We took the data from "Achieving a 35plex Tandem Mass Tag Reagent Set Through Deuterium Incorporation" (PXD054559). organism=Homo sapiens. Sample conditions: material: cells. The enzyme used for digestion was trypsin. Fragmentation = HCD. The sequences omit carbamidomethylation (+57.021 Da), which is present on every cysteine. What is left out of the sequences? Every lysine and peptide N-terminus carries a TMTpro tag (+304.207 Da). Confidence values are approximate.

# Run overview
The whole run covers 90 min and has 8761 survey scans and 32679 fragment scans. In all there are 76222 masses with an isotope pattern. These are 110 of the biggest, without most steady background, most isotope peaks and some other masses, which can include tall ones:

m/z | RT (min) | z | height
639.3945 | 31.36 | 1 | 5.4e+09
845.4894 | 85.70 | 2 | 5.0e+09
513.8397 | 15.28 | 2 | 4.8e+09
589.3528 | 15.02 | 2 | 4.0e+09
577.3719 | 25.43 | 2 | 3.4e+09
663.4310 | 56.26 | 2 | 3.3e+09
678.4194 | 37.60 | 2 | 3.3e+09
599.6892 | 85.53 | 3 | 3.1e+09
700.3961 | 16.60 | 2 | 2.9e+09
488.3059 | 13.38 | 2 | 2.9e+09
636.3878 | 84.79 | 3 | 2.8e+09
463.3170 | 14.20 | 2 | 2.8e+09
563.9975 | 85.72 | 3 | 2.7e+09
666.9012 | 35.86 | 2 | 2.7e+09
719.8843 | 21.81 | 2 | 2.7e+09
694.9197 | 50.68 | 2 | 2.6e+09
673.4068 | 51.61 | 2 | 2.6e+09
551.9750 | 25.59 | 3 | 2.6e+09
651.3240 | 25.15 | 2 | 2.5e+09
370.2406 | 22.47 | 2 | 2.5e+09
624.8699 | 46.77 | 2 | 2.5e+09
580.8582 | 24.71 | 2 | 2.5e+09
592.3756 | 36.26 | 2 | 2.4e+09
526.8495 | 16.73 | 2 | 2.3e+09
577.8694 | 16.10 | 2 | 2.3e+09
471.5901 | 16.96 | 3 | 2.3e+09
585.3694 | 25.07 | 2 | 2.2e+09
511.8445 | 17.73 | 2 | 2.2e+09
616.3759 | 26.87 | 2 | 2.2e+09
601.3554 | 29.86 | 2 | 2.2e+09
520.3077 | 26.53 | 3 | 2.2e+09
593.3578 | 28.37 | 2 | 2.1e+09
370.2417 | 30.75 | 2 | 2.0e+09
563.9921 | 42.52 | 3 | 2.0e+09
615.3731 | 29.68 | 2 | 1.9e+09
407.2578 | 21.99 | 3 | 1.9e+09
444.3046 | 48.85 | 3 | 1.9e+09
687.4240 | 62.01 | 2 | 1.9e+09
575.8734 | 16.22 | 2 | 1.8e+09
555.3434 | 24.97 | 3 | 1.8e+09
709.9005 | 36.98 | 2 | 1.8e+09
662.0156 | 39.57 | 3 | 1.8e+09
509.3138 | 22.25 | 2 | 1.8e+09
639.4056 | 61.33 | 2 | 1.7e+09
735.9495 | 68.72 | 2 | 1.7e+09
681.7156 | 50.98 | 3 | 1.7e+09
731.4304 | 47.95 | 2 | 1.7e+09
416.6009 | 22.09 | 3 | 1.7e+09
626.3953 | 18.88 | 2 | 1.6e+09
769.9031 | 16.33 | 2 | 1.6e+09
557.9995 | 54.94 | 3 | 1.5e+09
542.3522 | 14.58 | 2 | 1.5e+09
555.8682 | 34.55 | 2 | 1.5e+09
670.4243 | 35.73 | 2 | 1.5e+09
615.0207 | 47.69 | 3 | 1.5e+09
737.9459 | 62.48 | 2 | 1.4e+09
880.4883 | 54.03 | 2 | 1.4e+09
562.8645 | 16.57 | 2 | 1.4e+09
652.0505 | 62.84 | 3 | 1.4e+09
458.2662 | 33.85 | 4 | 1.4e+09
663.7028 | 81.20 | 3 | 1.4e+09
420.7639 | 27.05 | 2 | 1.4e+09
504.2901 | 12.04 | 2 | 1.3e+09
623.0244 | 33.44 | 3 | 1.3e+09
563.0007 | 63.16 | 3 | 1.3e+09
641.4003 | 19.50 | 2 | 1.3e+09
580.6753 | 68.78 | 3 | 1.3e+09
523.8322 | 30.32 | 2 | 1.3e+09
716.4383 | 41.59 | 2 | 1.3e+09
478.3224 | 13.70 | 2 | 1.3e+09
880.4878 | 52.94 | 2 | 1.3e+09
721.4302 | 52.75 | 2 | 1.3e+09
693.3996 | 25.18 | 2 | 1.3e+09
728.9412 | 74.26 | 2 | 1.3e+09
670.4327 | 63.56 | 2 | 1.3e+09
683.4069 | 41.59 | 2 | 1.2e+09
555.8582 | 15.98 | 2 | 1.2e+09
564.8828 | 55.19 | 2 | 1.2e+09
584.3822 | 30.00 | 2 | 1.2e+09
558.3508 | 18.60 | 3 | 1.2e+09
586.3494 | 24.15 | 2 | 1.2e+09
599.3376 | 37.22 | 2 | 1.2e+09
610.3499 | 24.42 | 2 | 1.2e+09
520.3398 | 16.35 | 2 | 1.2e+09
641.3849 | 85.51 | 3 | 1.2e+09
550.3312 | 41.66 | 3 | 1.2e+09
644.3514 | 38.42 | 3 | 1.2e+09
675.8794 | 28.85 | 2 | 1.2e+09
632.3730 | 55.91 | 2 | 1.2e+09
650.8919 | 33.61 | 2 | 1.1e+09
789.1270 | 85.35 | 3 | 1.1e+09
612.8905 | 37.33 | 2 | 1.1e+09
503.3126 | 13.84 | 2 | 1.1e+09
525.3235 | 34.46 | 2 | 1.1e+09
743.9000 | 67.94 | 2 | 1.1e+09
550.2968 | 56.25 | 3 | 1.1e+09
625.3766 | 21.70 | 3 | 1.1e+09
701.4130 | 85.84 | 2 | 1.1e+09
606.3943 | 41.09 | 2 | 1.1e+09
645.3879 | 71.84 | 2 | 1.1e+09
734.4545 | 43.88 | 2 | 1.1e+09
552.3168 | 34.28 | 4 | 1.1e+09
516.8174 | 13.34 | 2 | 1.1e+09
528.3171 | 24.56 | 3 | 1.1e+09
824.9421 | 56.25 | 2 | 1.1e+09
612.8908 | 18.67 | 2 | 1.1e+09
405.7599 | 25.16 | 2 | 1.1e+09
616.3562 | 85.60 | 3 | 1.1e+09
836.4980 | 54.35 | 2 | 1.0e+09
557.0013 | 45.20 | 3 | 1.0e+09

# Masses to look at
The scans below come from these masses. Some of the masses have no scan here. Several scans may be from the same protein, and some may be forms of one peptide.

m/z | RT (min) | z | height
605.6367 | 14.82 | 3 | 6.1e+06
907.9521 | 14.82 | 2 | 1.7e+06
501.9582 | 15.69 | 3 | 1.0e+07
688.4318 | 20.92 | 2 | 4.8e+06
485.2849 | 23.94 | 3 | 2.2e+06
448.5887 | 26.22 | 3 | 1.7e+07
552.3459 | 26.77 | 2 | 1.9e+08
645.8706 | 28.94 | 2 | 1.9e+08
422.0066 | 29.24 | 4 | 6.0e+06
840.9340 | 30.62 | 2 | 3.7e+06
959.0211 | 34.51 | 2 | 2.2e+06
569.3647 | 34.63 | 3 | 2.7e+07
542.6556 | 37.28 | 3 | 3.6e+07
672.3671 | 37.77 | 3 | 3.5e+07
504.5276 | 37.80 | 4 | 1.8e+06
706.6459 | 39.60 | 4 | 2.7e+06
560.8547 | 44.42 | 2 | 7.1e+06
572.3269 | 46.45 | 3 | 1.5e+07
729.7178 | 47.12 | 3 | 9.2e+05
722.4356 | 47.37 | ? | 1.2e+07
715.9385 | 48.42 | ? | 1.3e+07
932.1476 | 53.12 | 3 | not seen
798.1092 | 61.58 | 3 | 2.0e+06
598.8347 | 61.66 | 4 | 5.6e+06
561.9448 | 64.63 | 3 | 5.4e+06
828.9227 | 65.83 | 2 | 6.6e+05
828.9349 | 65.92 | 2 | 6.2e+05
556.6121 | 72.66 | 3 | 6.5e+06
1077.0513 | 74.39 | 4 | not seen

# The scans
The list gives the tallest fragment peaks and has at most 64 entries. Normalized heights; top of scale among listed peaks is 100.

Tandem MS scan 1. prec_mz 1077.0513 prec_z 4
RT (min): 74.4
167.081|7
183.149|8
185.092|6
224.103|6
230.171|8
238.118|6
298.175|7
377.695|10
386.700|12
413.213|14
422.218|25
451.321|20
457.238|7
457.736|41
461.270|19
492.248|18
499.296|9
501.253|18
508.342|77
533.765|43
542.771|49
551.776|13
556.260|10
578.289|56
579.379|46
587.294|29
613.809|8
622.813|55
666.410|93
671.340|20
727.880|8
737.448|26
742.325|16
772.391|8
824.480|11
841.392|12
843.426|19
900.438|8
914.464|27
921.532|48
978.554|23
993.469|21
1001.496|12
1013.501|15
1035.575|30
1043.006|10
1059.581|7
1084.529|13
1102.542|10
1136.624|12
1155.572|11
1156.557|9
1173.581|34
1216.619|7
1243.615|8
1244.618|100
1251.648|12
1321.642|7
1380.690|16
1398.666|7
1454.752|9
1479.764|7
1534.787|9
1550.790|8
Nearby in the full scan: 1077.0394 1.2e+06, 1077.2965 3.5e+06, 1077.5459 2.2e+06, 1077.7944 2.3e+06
What each peak is: 167.081 -> internal PS-H2O, 185.092 -> internal PS, 298.175 -> internal PLS, 377.695 -> b5-H2O++, 386.700 -> b5++, 413.213 -> b6-H2O++, 422.218 -> b6++, 451.321 -> y1, 457.736 -> b7++, 461.270 -> y7++, 492.248 -> b8-H2O++, 499.296 -> b2, 501.253 -> b8++, 508.342 -> y2, 542.771 -> b9-H2O++, 551.776 -> b9++, 556.260 -> internal PLSEE, 578.289 -> b10-H2O++, 579.379 -> y3, 587.294 -> b10++, 613.809 -> b11-H2O++, 622.813 -> b11++, 666.410 -> y4, 671.340 -> b4, 727.880 -> b13++, 737.448 -> y5, 772.391 -> b5, 824.480 -> y6, 843.426 -> b6, 900.438 -> b16++, 914.464 -> b7, 921.532 -> y7, 978.554 -> y8, 993.469 -> b18++, 1001.496 -> b8, 1035.575 -> y9, 1043.006 -> b19++, 1084.529 -> b9-H2O, 1102.542 -> b9, 1136.624 -> y10, 1155.572 -> b10-H2O, 1156.557 -> b22-H2O++, 1173.581 -> b10, 1216.619 -> y23-NH3++, 1244.618 -> b11, 1251.648 -> y11, 1321.642 -> b25++, 1380.690 -> y12, 1454.752 -> b13, 1479.764 -> y13, 1550.790 -> y14
Peptide: GHGDTAASTAAPLSEEGEVTSGLQALAVEDTGGPSASAGK, 99%

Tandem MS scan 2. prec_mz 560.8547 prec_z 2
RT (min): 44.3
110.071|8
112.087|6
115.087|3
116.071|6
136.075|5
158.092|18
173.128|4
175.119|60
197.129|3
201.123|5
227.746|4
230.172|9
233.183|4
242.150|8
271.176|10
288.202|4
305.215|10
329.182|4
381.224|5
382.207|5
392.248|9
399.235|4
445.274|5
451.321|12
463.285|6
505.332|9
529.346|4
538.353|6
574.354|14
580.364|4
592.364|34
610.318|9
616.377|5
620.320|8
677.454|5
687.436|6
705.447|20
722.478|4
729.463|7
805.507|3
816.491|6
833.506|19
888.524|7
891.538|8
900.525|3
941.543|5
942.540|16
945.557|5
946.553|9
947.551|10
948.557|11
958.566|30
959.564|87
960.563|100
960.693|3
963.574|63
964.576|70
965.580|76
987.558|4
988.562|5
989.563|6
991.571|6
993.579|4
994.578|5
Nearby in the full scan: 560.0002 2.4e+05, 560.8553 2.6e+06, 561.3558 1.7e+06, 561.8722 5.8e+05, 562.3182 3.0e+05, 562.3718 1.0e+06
What each peak is: 112.087 -> R-NH3 immonium, 158.092 -> y1-NH3, 175.119 -> y1, 271.176 -> y2-NH3, 288.202 -> y2, 305.215 -> intact tag, 329.182 -> internal SLQ, 392.248 -> b1, 399.235 -> y3-NH3, 505.332 -> b2, 529.346 -> y4, 574.354 -> b3-H2O, 592.364 -> b3, 616.377 -> y5, 677.454 -> a4, 687.436 -> b4-H2O, 705.447 -> b4, 729.463 -> y6, 805.507 -> a5, 833.506 -> b5
Peptide: SLSLQLR, 99%

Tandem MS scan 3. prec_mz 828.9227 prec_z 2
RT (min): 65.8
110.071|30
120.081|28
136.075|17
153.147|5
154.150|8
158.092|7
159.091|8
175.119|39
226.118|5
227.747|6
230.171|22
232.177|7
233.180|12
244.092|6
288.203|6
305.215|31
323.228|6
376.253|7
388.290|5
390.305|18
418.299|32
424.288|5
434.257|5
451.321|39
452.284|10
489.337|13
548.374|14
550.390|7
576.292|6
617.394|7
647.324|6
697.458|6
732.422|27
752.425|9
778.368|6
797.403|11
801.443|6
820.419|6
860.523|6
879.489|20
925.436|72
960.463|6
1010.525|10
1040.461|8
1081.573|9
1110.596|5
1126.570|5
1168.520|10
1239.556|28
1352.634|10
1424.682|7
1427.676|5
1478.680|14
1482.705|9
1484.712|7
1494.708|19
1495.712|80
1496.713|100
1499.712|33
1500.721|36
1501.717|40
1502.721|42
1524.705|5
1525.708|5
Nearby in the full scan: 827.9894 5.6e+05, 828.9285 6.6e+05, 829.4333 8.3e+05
What each peak is: 120.081 -> F immonium, 158.092 -> y1-NH3, 175.119 -> y1, 288.203 -> y2, 305.215 -> intact tag, 390.305 -> a1, 418.299 -> b1, 489.337 -> b2, 576.292 -> y4, 617.394 -> b3, 647.324 -> y5, 732.422 -> b4, 778.368 -> y6, 820.419 -> precursor-NH3++, 879.489 -> b5, 925.436 -> y7, 1010.525 -> b6, 1040.461 -> y8, 1081.573 -> b7, 1168.520 -> y9, 1239.556 -> y10, 1352.634 -> b9-NH3
Peptide: LAQDFMAQCLR, 90%

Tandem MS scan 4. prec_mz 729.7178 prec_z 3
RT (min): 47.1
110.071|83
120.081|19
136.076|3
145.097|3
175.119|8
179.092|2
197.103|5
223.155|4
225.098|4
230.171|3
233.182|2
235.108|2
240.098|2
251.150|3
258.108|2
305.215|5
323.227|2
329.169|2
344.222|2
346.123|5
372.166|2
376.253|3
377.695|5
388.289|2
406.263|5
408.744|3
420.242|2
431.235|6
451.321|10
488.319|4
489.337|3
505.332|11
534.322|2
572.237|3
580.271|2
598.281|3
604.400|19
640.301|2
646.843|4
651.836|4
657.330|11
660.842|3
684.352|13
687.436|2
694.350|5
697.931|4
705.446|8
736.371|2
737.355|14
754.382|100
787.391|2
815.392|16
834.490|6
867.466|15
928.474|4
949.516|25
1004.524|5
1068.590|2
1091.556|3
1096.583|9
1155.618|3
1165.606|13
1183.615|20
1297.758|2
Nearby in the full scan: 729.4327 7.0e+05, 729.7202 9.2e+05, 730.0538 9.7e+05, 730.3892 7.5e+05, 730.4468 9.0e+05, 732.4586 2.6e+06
What each peak is: 110.071 -> H immonium, 120.081 -> F immonium, 175.119 -> y1, 197.103 -> internal SH-CO, 223.155 -> internal HL-CO, 225.098 -> internal SH, 235.108 -> internal FS, 240.098 -> internal EQ-H2O, 251.150 -> internal HL, 258.108 -> internal EQ, 305.215 -> intact tag, 329.169 -> y5++, 346.123 -> internal TED, 372.166 -> internal FSH, 377.695 -> y6++, 406.263 -> b1, 431.235 -> y3, 505.332 -> b2, 580.271 -> internal PPEQQ, 604.400 -> b3, 640.301 -> y5-NH3, 651.836 -> b9-H2O++, 657.330 -> y5, 660.842 -> b9++, 687.436 -> b4-H2O, 705.446 -> b4, 736.371 -> y6-H2O, 737.355 -> y6-NH3, 754.382 -> y6, 834.490 -> b5, 867.466 -> y7, 949.516 -> b6, 1004.524 -> y8, 1068.590 -> a7, 1091.556 -> y9, 1096.583 -> b7, 1155.618 -> a8, 1165.606 -> b8-H2O, 1183.615 -> b8
Peptide: TVVTEDFSHLPPEQQR, 99%

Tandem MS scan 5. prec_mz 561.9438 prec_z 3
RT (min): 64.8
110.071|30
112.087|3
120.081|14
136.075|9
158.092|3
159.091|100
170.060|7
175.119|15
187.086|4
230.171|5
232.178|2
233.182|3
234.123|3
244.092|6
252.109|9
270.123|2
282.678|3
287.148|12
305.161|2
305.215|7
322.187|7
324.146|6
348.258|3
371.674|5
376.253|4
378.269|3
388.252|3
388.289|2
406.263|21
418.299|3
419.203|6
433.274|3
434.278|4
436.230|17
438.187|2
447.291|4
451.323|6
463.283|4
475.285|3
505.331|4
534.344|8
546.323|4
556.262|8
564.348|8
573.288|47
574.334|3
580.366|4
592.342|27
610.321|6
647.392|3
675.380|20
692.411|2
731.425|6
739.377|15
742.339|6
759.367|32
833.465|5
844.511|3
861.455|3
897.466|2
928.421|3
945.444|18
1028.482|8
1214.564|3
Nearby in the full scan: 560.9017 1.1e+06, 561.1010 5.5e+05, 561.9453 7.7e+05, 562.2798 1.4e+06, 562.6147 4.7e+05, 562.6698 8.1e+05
What each peak is: 110.071 -> H immonium, 112.087 -> R-NH3 immonium, 120.081 -> F immonium, 158.092 -> y1-NH3, 159.091 -> W immonium, 175.119 -> y1, 252.109 -> internal HN, 287.148 -> y4++, 305.161 -> y2-NH3, 305.215 -> intact tag, 322.187 -> y2, 324.146 -> internal WH, 371.674 -> y5-NH3++, 378.269 -> a1, 406.263 -> b1, 419.203 -> y3-NH3, 436.230 -> y3, 438.187 -> internal WHN, 556.262 -> precursor-NH3+++, 564.348 -> a2, 573.288 -> y4, 574.334 -> b2-H2O, 592.342 -> b2, 675.380 -> b3-CH4SO, 739.377 -> b3, 742.339 -> y5-NH3, 759.367 -> y5, 861.455 -> b4-CH4SO, 928.421 -> y6-NH3, 945.444 -> y6, 1028.482 -> y7-CH4SO, 1214.564 -> y8-CH4SO
Peptide: TWM(ox)WWHNFR, 99%

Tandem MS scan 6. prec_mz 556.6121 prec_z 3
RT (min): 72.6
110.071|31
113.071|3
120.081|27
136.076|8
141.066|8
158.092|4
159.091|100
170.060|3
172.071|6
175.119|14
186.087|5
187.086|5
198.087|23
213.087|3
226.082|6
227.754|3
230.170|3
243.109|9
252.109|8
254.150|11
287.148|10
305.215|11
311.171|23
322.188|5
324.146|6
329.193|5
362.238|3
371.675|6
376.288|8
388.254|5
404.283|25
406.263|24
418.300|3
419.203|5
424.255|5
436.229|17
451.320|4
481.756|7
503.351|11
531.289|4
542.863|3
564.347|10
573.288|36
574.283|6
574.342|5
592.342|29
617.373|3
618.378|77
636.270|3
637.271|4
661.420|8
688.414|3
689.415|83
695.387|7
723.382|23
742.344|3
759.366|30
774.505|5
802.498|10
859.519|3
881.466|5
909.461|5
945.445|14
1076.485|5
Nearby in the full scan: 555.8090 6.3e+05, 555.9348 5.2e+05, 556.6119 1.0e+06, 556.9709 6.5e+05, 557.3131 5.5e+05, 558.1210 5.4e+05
Relative to scan 5, the neutral mass is about 16.00 Da lighter. Recurring here: scan 5's b2, y1, y2, y3, y4, y4++, y5 and y6. Shifted by that mass: scan 5's b3 to 723.382.
What each peak is: 110.071 -> H immonium, 120.081 -> F immonium, 158.092 -> y1-NH3, 159.091 -> W immonium, 175.119 -> y1, 252.109 -> internal HN, 287.148 -> y4++, 305.215 -> intact tag, 322.188 -> y2, 324.146 -> internal WH, 371.675 -> y5-NH3++, 406.263 -> b1, 419.203 -> y3-NH3, 436.229 -> y3, 564.347 -> a2, 573.288 -> y4, 592.342 -> b2, 695.387 -> a3, 723.382 -> b3, 742.344 -> y5-NH3, 759.366 -> y5, 881.466 -> a4, 909.461 -> b4, 945.445 -> y6, 1076.485 -> y7
Peptide: TWMWWHNFR, 99%

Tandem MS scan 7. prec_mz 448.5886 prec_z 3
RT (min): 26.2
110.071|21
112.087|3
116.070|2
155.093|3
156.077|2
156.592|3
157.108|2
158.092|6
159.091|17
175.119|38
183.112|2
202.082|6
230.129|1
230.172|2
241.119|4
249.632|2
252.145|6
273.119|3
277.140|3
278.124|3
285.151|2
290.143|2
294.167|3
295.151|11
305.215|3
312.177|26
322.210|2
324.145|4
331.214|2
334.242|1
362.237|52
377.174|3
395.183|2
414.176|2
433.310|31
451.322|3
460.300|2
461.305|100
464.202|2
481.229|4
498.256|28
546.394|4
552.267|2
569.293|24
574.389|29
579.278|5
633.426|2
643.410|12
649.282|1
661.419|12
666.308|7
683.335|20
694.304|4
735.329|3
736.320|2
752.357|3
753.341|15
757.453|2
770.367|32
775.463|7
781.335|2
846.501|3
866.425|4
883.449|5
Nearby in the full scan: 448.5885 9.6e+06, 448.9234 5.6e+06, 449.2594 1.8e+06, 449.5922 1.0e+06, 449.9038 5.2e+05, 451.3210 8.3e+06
What each peak is: 110.071 -> H immonium, 112.087 -> R-NH3 immonium, 156.592 -> y2++, 157.108 -> y1-H2O, 158.092 -> y1-NH3, 159.091 -> W immonium, 175.119 -> y1, 202.082 -> internal SN, 241.119 -> y3-NH3++, 249.632 -> y3++, 273.119 -> internal SNA, 285.151 -> y4++, 294.167 -> y2-H2O, 295.151 -> y2-NH3, 305.215 -> intact tag, 312.177 -> y2, 324.145 -> internal WH, 334.242 -> a1, 362.237 -> b1, 377.174 -> y6-NH3++, 395.183 -> internal AWH, 433.310 -> a2, 461.305 -> b2, 481.229 -> y3-NH3, 498.256 -> y3, 546.394 -> a3, 552.267 -> y4-NH3, 569.293 -> y4, 574.389 -> b3, 633.426 -> a4, 643.410 -> b4-H2O, 661.419 -> b4, 666.308 -> y5-NH3, 683.335 -> y5, 752.357 -> y6-H2O, 753.341 -> y6-NH3, 757.453 -> b5-H2O, 770.367 -> y6, 775.463 -> b5, 846.501 -> b6, 866.425 -> y7-NH3, 883.449 -> y7
Peptide: GVLSNAWHR, 99%

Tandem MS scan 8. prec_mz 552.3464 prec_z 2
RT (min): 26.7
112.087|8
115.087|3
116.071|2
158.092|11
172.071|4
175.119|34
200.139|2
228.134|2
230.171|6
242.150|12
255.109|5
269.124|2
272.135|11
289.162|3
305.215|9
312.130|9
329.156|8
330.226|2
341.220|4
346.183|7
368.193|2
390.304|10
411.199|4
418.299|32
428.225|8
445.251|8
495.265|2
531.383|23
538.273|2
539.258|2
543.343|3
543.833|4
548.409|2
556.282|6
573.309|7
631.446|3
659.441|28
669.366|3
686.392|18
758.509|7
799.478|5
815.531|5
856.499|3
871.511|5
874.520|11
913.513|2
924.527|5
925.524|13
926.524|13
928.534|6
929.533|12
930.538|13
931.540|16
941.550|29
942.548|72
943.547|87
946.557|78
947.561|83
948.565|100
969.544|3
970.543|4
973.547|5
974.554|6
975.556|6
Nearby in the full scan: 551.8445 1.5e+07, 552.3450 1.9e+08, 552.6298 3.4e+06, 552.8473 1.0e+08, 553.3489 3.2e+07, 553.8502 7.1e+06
What each peak is: 112.087 -> R-NH3 immonium, 158.092 -> y1-NH3, 175.119 -> y1, 272.135 -> y2-NH3, 289.162 -> y2, 305.215 -> intact tag, 329.156 -> y3-NH3, 341.220 -> internal LQV, 346.183 -> y3, 390.304 -> a1, 418.299 -> b1, 428.225 -> y4-NH3, 445.251 -> y4, 531.383 -> b2, 543.343 -> precursor-H2O++, 543.833 -> precursor-NH3++, 556.282 -> y5-NH3, 573.309 -> y5, 631.446 -> a3, 659.441 -> b3, 669.366 -> y6-NH3, 686.392 -> y6, 758.509 -> b4, 815.531 -> b5
Peptide: ILQVGNR, 60% or IIQVGNR, 35%

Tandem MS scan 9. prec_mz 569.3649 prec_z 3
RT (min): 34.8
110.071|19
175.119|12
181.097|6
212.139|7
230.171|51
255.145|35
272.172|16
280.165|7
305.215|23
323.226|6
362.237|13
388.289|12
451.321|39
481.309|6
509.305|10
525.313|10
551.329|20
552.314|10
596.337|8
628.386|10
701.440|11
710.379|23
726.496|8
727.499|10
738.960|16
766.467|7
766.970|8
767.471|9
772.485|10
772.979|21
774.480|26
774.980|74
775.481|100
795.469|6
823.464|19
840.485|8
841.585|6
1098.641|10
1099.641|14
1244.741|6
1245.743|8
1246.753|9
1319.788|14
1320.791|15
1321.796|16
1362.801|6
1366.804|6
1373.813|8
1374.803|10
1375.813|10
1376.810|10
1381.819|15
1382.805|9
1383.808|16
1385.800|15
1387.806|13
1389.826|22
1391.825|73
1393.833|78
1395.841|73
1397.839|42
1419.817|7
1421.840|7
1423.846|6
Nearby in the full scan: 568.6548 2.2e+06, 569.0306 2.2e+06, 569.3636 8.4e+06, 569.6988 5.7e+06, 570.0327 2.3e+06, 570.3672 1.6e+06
What each peak is: 305.215 -> intact tag, 362.237 -> b1, 451.321 -> y1, 481.309 -> a2, 509.305 -> b2, 596.337 -> b3, 628.386 -> b6++, 710.379 -> b4, 795.469 -> a5, 823.464 -> b5
Peptide: GFSNLKK, 90%

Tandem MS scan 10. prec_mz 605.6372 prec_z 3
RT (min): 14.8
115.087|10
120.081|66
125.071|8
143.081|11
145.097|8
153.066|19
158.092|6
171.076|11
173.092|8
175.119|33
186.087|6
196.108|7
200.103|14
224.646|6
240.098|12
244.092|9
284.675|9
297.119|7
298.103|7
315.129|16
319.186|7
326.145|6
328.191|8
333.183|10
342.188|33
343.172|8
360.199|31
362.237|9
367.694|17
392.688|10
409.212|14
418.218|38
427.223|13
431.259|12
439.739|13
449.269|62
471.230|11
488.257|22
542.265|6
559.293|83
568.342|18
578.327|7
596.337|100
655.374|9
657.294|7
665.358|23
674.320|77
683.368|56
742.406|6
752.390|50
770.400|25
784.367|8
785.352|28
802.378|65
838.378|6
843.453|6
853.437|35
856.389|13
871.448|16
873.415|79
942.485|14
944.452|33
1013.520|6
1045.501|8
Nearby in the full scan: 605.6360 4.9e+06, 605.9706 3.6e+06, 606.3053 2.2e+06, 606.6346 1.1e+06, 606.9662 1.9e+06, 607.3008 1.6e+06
What each peak is: 115.087 -> internal AA-CO, 120.081 -> F immonium, 143.081 -> internal AA, 145.097 -> internal TA-CO, 158.092 -> y1-NH3, 173.092 -> internal TA, 175.119 -> y1, 186.087 -> internal QG, 200.103 -> internal AQ, 244.092 -> internal QD, 315.129 -> internal AQD, 342.188 -> y3-H2O, 343.172 -> y3-NH3, 360.199 -> y3, 362.237 -> b1, 392.688 -> y7-H2O++, 431.259 -> b2-H2O, 449.269 -> b2, 471.230 -> y4-NH3, 488.257 -> y4, 542.265 -> y5-NH3, 559.293 -> y5, 568.342 -> a3, 578.327 -> b3-H2O, 596.337 -> b3, 655.374 -> a4, 657.294 -> y6-NH3, 665.358 -> b4-H2O, 674.320 -> y6, 683.368 -> b4, 742.406 -> a5, 752.390 -> b5-H2O, 770.400 -> b5, 784.367 -> y7-H2O, 785.352 -> y7-NH3, 802.378 -> y7, 843.453 -> a6, 853.437 -> b6-H2O, 856.389 -> y8-NH3, 871.448 -> b6, 873.415 -> y8, 942.485 -> b7, 944.452 -> y9, 1013.520 -> b8, 1045.501 -> y10
Peptide: GSFSSTAAQDAQGQR, 99%

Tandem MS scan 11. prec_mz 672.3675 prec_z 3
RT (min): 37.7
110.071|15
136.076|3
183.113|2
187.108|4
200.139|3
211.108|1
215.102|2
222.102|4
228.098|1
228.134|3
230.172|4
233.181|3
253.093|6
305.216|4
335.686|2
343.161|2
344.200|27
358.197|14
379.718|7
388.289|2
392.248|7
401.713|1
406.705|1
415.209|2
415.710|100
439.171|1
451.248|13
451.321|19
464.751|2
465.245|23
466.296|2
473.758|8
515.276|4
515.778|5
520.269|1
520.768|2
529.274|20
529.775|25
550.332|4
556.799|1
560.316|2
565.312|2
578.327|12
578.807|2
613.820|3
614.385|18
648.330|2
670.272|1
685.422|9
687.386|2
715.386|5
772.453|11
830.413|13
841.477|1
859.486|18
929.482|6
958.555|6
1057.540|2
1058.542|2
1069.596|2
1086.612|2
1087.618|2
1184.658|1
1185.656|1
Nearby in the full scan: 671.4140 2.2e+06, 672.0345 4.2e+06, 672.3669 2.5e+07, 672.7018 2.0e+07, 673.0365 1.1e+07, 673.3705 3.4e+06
What each peak is: 110.071 -> H immonium, 136.076 -> Y immonium, 187.108 -> internal VS, 200.139 -> internal VQ-CO, 215.102 -> internal DV, 228.134 -> internal VQ, 253.093 -> internal HD, 305.216 -> intact tag, 343.161 -> internal DVQ, 358.197 -> b3++, 392.248 -> b1, 406.705 -> b4-H2O++, 415.710 -> b4++, 439.171 -> internal WHD, 451.321 -> y1, 465.245 -> b5++, 520.269 -> b6-H2O++, 520.768 -> b6-H2O++ 13C, 529.274 -> b6++, 529.775 -> b6++ 13C, 550.332 -> a2, 560.316 -> b2-H2O, 578.327 -> b2, 578.807 -> b7++, 614.385 -> y2, 685.422 -> y3, 687.386 -> a3, 715.386 -> b3, 772.453 -> y4, 830.413 -> b4, 841.477 -> y5-H2O, 859.486 -> y5, 929.482 -> b5, 958.555 -> y6, 1057.540 -> b6, 1058.542 -> b6 13C, 1069.596 -> y7-NH3, 1086.612 -> y7, 1087.618 -> y7 13C
Peptide: SWHDVQVSSAYK, 99%

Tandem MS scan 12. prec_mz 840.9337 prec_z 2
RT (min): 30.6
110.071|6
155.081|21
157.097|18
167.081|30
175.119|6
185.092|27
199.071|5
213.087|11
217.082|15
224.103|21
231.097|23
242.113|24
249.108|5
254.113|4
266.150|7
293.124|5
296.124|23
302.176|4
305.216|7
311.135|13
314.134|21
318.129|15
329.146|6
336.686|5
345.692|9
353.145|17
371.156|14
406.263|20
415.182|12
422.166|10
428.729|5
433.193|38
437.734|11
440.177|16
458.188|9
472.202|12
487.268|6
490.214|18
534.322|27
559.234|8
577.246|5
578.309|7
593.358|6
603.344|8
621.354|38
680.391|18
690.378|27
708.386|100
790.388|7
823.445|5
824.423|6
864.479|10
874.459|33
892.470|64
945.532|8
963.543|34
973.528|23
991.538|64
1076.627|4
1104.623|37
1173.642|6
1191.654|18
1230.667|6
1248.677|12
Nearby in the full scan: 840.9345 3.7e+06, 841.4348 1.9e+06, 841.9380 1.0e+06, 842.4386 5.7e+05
What each peak is: 155.081 -> internal GP, 157.097 -> internal SP-CO, 167.081 -> internal SP-H2O, 185.092 -> internal SP, 199.071 -> internal SE-H2O, 217.082 -> internal SE, 224.103 -> internal SGP-H2O, 231.097 -> y2-H2O, 242.113 -> internal SGP, 249.108 -> y2, 296.124 -> internal PSE-H2O, 305.216 -> intact tag, 314.134 -> internal PSE, 318.129 -> y3-H2O, 329.146 -> internal SGPS, 371.156 -> internal GPSE, 406.263 -> b1, 415.182 -> y4-H2O, 433.193 -> y4, 472.202 -> y5-H2O, 490.214 -> y5, 534.322 -> b2, 559.234 -> y6-H2O, 577.246 -> y6, 593.358 -> a3, 603.344 -> b3-H2O, 621.354 -> b3, 680.391 -> a4, 690.378 -> b4-H2O, 708.386 -> b4, 864.479 -> a6, 874.459 -> b6-H2O, 892.470 -> b6, 963.543 -> a7, 973.528 -> b7-H2O, 991.538 -> b7, 1076.627 -> a8, 1104.623 -> b8, 1173.642 -> b9-H2O, 1191.654 -> b9, 1230.667 -> b10-H2O, 1248.677 -> b10
Peptide: TQSSPSVLSGPSET, 99%

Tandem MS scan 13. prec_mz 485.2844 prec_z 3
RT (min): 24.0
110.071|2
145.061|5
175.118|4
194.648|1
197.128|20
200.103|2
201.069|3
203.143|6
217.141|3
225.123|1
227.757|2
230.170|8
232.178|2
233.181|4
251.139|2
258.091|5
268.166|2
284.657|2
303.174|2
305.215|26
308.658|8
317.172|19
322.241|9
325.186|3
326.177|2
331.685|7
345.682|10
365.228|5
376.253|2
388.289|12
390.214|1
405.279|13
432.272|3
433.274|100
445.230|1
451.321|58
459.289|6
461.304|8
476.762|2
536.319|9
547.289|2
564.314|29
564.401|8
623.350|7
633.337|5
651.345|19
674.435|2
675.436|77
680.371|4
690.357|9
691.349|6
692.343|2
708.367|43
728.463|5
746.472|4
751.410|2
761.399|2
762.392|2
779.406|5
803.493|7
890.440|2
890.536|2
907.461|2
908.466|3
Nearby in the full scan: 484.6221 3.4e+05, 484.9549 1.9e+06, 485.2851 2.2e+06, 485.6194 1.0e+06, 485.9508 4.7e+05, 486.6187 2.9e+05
What each peak is: 145.061 -> internal SG, 197.128 -> internal Q(-nh3)I-CO, 225.123 -> internal Q(-nh3)I, 305.215 -> intact tag, 365.228 -> y4-NH3++, 405.279 -> a1, 433.274 -> b1, 451.321 -> y1, 536.319 -> a2, 547.289 -> b2-NH3, 564.314 -> b2, 564.401 -> y2, 623.350 -> a3, 633.337 -> b3-H2O, 651.345 -> b3, 675.436 -> y3, 680.371 -> a4, 690.357 -> b4-H2O, 691.349 -> b4-NH3, 708.367 -> b4, 728.463 -> y4-H2O, 746.472 -> y4, 751.410 -> a5, 761.399 -> b5-H2O, 779.406 -> b5, 803.493 -> y5, 890.440 -> b6, 890.536 -> y6
Peptide: QMSGAQ(-nh3)IK, 75%

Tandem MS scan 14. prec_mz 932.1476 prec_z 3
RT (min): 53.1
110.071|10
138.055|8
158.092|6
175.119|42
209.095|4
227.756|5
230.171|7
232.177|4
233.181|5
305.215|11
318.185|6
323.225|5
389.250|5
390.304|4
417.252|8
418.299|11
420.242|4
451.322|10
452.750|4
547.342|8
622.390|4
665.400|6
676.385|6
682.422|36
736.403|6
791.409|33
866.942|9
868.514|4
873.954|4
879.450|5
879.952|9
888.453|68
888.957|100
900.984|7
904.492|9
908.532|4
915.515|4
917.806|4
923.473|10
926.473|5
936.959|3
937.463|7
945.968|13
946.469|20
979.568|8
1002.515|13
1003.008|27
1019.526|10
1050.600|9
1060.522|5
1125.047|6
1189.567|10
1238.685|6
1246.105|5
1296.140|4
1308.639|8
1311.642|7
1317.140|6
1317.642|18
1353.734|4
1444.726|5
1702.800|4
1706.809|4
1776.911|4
What each peak is: 158.092 -> y1-NH3, 175.119 -> y1, 305.215 -> intact tag, 389.250 -> y3, 390.304 -> a1, 418.299 -> b1, 547.342 -> b2, 665.400 -> y6-NH3, 676.385 -> b3, 682.422 -> y6, 791.409 -> b4, 879.450 -> y17-H2O++, 879.952 -> y17-NH3++, 888.453 -> y17++, 888.957 -> y17++ 13C, 904.492 -> b5, 908.532 -> y8-NH3, 926.473 -> precursor-NH3+++, 936.959 -> y18-H2O++, 937.463 -> y18-NH3++, 945.968 -> y18++, 946.469 -> y18++ 13C, 979.568 -> y9-NH3, 1002.515 -> y19++, 1003.008 -> y19++ 13C, 1019.526 -> b6, 1050.600 -> y10-NH3, 1238.685 -> y12-NH3
Peptide: LEEDIN(deam)SSMTNSTAASRPPVTLR, 90%

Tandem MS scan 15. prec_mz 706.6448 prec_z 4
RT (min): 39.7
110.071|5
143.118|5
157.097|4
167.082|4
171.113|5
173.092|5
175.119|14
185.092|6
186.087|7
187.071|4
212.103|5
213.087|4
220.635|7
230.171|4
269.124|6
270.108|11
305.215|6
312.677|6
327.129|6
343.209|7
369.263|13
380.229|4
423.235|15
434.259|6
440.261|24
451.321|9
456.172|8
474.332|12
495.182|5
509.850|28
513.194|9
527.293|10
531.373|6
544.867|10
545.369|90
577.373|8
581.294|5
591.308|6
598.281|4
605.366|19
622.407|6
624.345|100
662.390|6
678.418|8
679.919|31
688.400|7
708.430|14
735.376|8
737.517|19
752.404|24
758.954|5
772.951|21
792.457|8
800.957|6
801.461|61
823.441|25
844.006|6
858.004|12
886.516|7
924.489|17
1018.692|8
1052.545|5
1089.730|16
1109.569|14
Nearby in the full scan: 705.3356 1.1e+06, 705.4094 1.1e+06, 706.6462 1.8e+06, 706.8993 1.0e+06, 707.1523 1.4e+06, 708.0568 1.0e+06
What each peak is: 143.118 -> internal GL-CO, 157.097 -> internal PS-CO, 167.082 -> internal PS-H2O, 171.113 -> internal GL, 173.092 -> internal TA, 175.119 -> y1, 185.092 -> internal PS, 186.087 -> internal GQ, 187.071 -> internal GE, 220.635 -> y4++, 270.108 -> internal PGD, 305.215 -> intact tag, 312.677 -> y6++, 327.129 -> internal PGDG, 343.209 -> y3, 369.263 -> b1++, 423.235 -> y4-NH3, 440.261 -> y4, 456.172 -> internal PGDGE, 474.332 -> b3++, 509.850 -> b4++, 513.194 -> internal PGDGEG, 527.293 -> y5, 545.369 -> b5++, 622.407 -> b7++, 624.345 -> y6, 679.919 -> b8++, 708.430 -> b9++, 735.376 -> y7-NH3, 737.517 -> b1, 752.404 -> y7, 772.951 -> b10++, 792.457 -> b11-H2O++, 801.461 -> b11++, 823.441 -> y8, 858.004 -> b12++, 886.516 -> b13++, 924.489 -> y9, 1018.692 -> b4, 1052.545 -> y10, 1089.730 -> b5, 1109.569 -> y11
Peptide: KPLAAPGDGEGLGQTAQPSPPAR, 99%

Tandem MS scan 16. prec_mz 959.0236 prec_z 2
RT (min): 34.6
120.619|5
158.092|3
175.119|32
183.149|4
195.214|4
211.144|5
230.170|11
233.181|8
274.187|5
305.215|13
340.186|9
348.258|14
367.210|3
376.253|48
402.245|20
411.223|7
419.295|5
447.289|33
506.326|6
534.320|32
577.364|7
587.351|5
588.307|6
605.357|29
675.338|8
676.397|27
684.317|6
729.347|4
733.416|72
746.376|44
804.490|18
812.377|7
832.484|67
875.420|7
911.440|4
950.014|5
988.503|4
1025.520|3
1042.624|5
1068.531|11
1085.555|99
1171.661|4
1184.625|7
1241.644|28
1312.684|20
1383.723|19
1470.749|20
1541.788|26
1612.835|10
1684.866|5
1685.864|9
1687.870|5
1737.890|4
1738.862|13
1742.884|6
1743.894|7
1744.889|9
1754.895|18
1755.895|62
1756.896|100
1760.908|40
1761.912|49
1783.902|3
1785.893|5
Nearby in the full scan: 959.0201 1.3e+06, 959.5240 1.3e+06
What each peak is: 158.092 -> y1-NH3, 175.119 -> y1, 183.149 -> internal PL-CO, 211.144 -> internal PL, 274.187 -> y2, 305.215 -> intact tag, 340.186 -> internal PLE, 348.258 -> a1, 376.253 -> b1, 402.245 -> y3, 411.223 -> internal PLEA, 419.295 -> a2, 447.289 -> b2, 506.326 -> a3, 534.320 -> b3, 577.364 -> a4, 587.351 -> b4-H2O, 588.307 -> y5, 605.357 -> b4, 675.338 -> y6, 676.397 -> b5, 729.347 -> y7-NH3, 733.416 -> b6, 746.376 -> y7, 804.490 -> a7, 832.484 -> b7, 875.420 -> y8, 950.014 -> precursor-H2O++, 988.503 -> y9, 1042.624 -> b9, 1068.531 -> y10-NH3, 1085.555 -> y10, 1171.661 -> b10, 1184.625 -> y11, 1241.644 -> y12, 1312.684 -> y13, 1383.723 -> y14, 1470.749 -> y15, 1541.788 -> y16
Peptide: AASAAGVPLEASGEQVR, 99%

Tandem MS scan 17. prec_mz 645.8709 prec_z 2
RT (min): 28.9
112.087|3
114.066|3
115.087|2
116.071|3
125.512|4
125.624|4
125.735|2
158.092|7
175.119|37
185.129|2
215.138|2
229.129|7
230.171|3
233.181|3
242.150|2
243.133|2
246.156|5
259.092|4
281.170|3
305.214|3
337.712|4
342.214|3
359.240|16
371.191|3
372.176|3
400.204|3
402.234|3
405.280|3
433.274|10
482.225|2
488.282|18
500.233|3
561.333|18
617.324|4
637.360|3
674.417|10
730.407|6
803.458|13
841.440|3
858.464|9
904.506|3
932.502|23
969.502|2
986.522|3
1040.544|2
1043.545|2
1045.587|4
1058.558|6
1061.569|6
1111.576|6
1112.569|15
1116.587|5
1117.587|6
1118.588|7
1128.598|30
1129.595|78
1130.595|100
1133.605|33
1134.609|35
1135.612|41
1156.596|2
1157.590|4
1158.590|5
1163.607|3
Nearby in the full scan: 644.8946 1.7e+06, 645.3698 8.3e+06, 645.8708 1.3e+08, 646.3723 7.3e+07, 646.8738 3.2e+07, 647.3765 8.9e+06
What each peak is: 112.087 -> R-NH3 immonium, 158.092 -> y1-NH3, 175.119 -> y1, 229.129 -> y2-NH3, 246.156 -> y2, 305.214 -> intact tag, 342.214 -> y3-NH3, 359.240 -> y3, 371.191 -> internal QLE, 372.176 -> internal LEE, 405.280 -> a1, 433.274 -> b1, 488.282 -> y4, 500.233 -> internal QLEE, 561.333 -> b2, 617.324 -> y5, 637.360 -> precursor-NH3++, 674.417 -> b3, 730.407 -> y6, 803.458 -> b4, 841.440 -> y7-NH3, 858.464 -> y7, 904.506 -> a5, 932.502 -> b5, 1045.587 -> b6
Peptide: QQLEELAR, 99%

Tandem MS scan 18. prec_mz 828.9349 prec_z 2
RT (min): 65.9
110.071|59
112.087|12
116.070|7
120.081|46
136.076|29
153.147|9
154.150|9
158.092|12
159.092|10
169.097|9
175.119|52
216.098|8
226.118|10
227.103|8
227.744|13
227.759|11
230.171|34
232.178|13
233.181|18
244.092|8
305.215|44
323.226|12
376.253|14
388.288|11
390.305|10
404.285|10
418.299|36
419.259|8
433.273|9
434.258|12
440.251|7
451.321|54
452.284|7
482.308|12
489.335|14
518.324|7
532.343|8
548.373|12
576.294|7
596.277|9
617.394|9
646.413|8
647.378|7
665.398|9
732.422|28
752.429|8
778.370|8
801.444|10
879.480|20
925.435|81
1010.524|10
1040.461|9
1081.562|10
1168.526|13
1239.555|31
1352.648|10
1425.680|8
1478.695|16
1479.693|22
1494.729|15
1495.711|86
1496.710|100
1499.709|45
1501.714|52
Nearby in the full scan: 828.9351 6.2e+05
Same precursor as scan 3 and at about the same time. Shared peaks include scan 3's b7, y1, y4, y6, y7, y8, y9 and y10.
What each peak is: 112.087 -> R-NH3 immonium, 120.081 -> F immonium, 158.092 -> y1-NH3, 175.119 -> y1, 305.215 -> intact tag, 390.305 -> a1, 418.299 -> b1, 489.335 -> b2, 576.294 -> y4, 617.394 -> b3, 732.422 -> b4, 778.370 -> y6, 879.480 -> b5, 925.435 -> y7, 1010.524 -> b6, 1040.461 -> y8, 1081.562 -> b7, 1168.526 -> y9, 1239.555 -> y10, 1352.648 -> b9-NH3
Peptide: LAQDFMAQCLR, 90%

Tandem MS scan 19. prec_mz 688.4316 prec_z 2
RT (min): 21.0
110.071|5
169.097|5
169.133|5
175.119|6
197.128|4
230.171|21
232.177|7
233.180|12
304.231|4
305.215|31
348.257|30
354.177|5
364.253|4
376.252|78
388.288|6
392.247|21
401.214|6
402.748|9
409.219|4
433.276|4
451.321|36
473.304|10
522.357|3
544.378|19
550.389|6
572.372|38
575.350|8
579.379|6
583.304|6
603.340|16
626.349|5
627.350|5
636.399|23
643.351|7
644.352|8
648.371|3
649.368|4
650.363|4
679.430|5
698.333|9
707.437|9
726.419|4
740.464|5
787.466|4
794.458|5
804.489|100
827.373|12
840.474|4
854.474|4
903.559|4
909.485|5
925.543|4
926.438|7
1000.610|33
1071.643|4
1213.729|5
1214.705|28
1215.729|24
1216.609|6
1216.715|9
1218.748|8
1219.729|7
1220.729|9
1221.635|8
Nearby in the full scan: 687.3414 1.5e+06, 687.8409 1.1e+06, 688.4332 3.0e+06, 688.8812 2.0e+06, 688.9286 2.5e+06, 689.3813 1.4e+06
What each peak is: 169.097 -> internal PA, 169.133 -> internal PV-CO, 197.128 -> internal PV, 305.215 -> intact tag, 348.257 -> a1, 354.177 -> internal PAGQ, 376.252 -> b1, 402.748 -> y5++, 451.321 -> y1, 473.304 -> b2, 544.378 -> a3, 572.372 -> b3, 579.379 -> y2, 636.399 -> y3, 679.430 -> precursor-H2O++, 707.437 -> y4, 740.464 -> b5, 787.466 -> y5-NH3, 804.489 -> y5, 903.559 -> y6, 925.543 -> b7, 1000.610 -> y7
Peptide: APVPAGQK, 99%

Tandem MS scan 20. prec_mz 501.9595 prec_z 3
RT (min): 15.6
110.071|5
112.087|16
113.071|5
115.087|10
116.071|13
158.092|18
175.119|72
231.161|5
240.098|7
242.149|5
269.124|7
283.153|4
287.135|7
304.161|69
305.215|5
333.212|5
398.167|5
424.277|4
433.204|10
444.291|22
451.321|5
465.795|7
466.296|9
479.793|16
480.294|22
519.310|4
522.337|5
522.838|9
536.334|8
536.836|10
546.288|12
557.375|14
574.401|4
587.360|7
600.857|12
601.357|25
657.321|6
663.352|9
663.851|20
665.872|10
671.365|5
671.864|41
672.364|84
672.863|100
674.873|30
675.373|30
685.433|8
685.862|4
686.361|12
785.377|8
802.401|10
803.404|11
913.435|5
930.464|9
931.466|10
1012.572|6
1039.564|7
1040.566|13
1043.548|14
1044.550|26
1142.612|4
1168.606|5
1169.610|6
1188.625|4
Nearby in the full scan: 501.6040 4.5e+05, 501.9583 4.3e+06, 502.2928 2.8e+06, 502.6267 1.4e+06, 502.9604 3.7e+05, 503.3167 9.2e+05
What each peak is: 112.087 -> R-NH3 immonium, 158.092 -> y1-NH3, 175.119 -> y1, 231.161 -> b1++, 287.135 -> y2-NH3, 304.161 -> y2, 305.215 -> intact tag, 433.204 -> y3, 479.793 -> b5++, 536.334 -> b6++, 536.836 -> b6++ 13C, 546.288 -> y4, 557.375 -> b2-NH3, 574.401 -> b2, 600.857 -> b7++, 657.321 -> y5-NH3, 685.433 -> b3-NH3, 785.377 -> y6-NH3, 802.401 -> y6, 913.435 -> y7-NH3, 930.464 -> y7, 931.466 -> y7 13C, 1043.548 -> y8
Peptide: RLQQQLEER, 99%

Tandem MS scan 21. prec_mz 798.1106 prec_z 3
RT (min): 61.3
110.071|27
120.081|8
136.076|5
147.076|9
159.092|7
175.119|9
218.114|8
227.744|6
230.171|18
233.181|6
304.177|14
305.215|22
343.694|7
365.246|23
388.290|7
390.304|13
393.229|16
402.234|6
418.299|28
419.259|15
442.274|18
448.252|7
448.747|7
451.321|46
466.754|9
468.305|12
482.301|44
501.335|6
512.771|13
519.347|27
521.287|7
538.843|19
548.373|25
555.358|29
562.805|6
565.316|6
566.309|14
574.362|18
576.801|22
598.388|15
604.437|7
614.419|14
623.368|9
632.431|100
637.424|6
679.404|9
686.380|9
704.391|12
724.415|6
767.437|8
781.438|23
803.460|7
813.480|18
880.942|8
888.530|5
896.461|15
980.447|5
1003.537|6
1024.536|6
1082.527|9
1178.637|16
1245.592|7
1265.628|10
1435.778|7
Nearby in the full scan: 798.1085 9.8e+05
What each peak is: 110.071 -> H immonium, 120.081 -> F immonium, 305.215 -> intact tag, 442.274 -> b1, 448.252 -> b5++, 451.321 -> y1, 512.771 -> b6++, 555.358 -> b2, 576.801 -> b7++, 598.388 -> y2, 767.437 -> b4, 813.480 -> y4, 1024.536 -> b6
Peptide: HLPDQEQLNSLSQFK, 98%
Probable co-eluting peptide: ITIPPHLAYGENGTGDK/3 at m/z 797.78, with 519.347 -> b2, 623.368 -> y3, 632.431 -> b3, 724.415 -> y4, 781.438 -> y5

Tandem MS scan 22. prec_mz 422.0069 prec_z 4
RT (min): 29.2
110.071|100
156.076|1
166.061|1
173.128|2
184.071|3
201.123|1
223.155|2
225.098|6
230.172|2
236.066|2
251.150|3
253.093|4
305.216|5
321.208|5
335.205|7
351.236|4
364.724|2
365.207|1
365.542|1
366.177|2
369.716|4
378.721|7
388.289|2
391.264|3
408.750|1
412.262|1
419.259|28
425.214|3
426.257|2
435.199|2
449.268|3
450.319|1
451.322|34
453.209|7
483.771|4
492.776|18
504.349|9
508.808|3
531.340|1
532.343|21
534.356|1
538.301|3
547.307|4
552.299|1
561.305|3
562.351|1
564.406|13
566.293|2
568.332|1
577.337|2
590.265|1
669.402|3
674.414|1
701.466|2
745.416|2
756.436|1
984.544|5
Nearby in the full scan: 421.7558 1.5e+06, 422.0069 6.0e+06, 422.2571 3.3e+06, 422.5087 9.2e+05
What each peak is: 110.071 -> H immonium, 173.128 -> internal SL-CO, 201.123 -> internal SL, 223.155 -> internal IH-CO, 225.098 -> internal HS, 251.150 -> internal IH, 253.093 -> internal DH, 305.216 -> intact tag, 335.205 -> b3++, 351.236 -> y3++, 366.177 -> internal LDH, 369.716 -> b4-H2O++, 378.721 -> b4++, 391.264 -> a1, 408.750 -> y4++, 419.259 -> b1, 426.257 -> b5-H2O++, 451.322 -> y1, 453.209 -> internal HSLD, 483.771 -> b6-H2O++, 492.776 -> b6++, 504.349 -> a2, 508.808 -> y6++, 532.343 -> b2, 552.299 -> b7-H2O++, 561.305 -> b7++, 564.406 -> y2, 568.332 -> y7-H2O++, 577.337 -> y7++, 669.402 -> b3, 701.466 -> y3, 756.436 -> b4, 984.544 -> b6
Peptide: NIHSLDHLK, 99%

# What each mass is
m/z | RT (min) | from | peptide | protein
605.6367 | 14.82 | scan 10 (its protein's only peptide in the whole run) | GSFSSTAAQDAQGQR | GPR180 (rests on one peptide)
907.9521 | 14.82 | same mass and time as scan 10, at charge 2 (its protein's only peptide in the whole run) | GSFSSTAAQDAQGQR | GPR180 (rests on one peptide)
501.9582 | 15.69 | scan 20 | RLQQQLEER | TRIP10
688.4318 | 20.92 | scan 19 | APVPAGQK | SUOX
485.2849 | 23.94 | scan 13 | QMSGAQ(-nh3)IK (uncertain) | PCBP1 (or a close relative), if the peptide is right
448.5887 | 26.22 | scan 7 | GVLSNAWHR | SUOX
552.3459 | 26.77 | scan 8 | ILQVGNR (I or L uncertain) | MTHFD1 (or a close relative)
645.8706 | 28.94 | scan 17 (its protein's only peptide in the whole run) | QQLEELAR | GSS (rests on one peptide)
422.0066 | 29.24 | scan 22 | NIHSLDHLK | CLEC16A
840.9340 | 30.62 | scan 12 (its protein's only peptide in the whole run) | TQSSPSVLSGPSET | GPAT2 (rests on one peptide)
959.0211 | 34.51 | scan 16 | AASAAGVPLEASGEQVR | CEP170B
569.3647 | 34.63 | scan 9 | GFSNLKK | MTHFD1
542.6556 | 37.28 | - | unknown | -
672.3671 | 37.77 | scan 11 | SWHDVQVSSAYK | TPD52L2 (or a close relative)
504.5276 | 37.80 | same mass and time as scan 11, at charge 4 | SWHDVQVSSAYK | TPD52L2 (or a close relative)
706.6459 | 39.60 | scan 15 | KPLAAPGDGEGLGQTAQPSPPAR | CEP170B
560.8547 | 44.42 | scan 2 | SLSLQLR | CLEC16A
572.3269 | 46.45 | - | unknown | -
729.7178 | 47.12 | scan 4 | TVVTEDFSHLPPEQQR | TRIP10
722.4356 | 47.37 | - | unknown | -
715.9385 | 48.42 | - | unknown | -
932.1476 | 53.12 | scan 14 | LEEDIN(deam)SSMTNSTAASRPPVTLR | PCBP1
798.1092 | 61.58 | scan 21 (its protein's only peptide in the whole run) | HLPDQEQLNSLSQFK | DIAPH3 (rests on one peptide)
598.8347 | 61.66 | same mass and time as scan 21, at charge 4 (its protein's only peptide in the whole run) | HLPDQEQLNSLSQFK | DIAPH3 (rests on one peptide)
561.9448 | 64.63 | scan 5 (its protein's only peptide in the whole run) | TWM(ox)WWHNFR | PRMT5 (rests on one peptide)
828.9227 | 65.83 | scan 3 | LAQDFMAQCLR | CEP170B
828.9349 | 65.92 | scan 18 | LAQDFMAQCLR | CEP170B
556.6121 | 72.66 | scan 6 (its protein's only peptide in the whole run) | TWMWWHNFR | PRMT5 (rests on one peptide)
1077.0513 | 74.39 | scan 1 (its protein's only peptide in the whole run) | GHGDTAASTAAPLSEEGEVTSGLQALAVEDTGGPSASAGK | PAGR1 (rests on one peptide)

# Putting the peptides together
- Scans 2 and 22: 2 peptides of Protein CLEC16A (CLEC16A, Q2KHT3). These scans cover residues 19-27 and 675-681 of its 1053 residues.
- Scans 3, 15, 16 and 18: 3 peptides of Centrosomal protein of 170 kDa protein B (CEP170B, Q9Y4F5). These scans cover residues 369-385, 499-509 and 811-833 of its 1589 residues.
- Scans 4 and 20: 2 peptides of Cdc42-interacting protein 4 (TRIP10, Q15642). These scans cover residues 385-400 and 402-410 of its 601 residues.
- Scans 7 and 19: 2 peptides of Sulfite oxidase, mitochondrial (SUOX, P51687). These scans cover residues 495-502 and 530-538 of its 545 residues.
- Scans 8 and 9: 2 peptides of C-1-tetrahydrofolate synthase, cytoplasmic (MTHFD1, P11586). These scans cover residues 40-46 and 734-740 of its 935 residues. 1 of the peptides could also come from a close relative.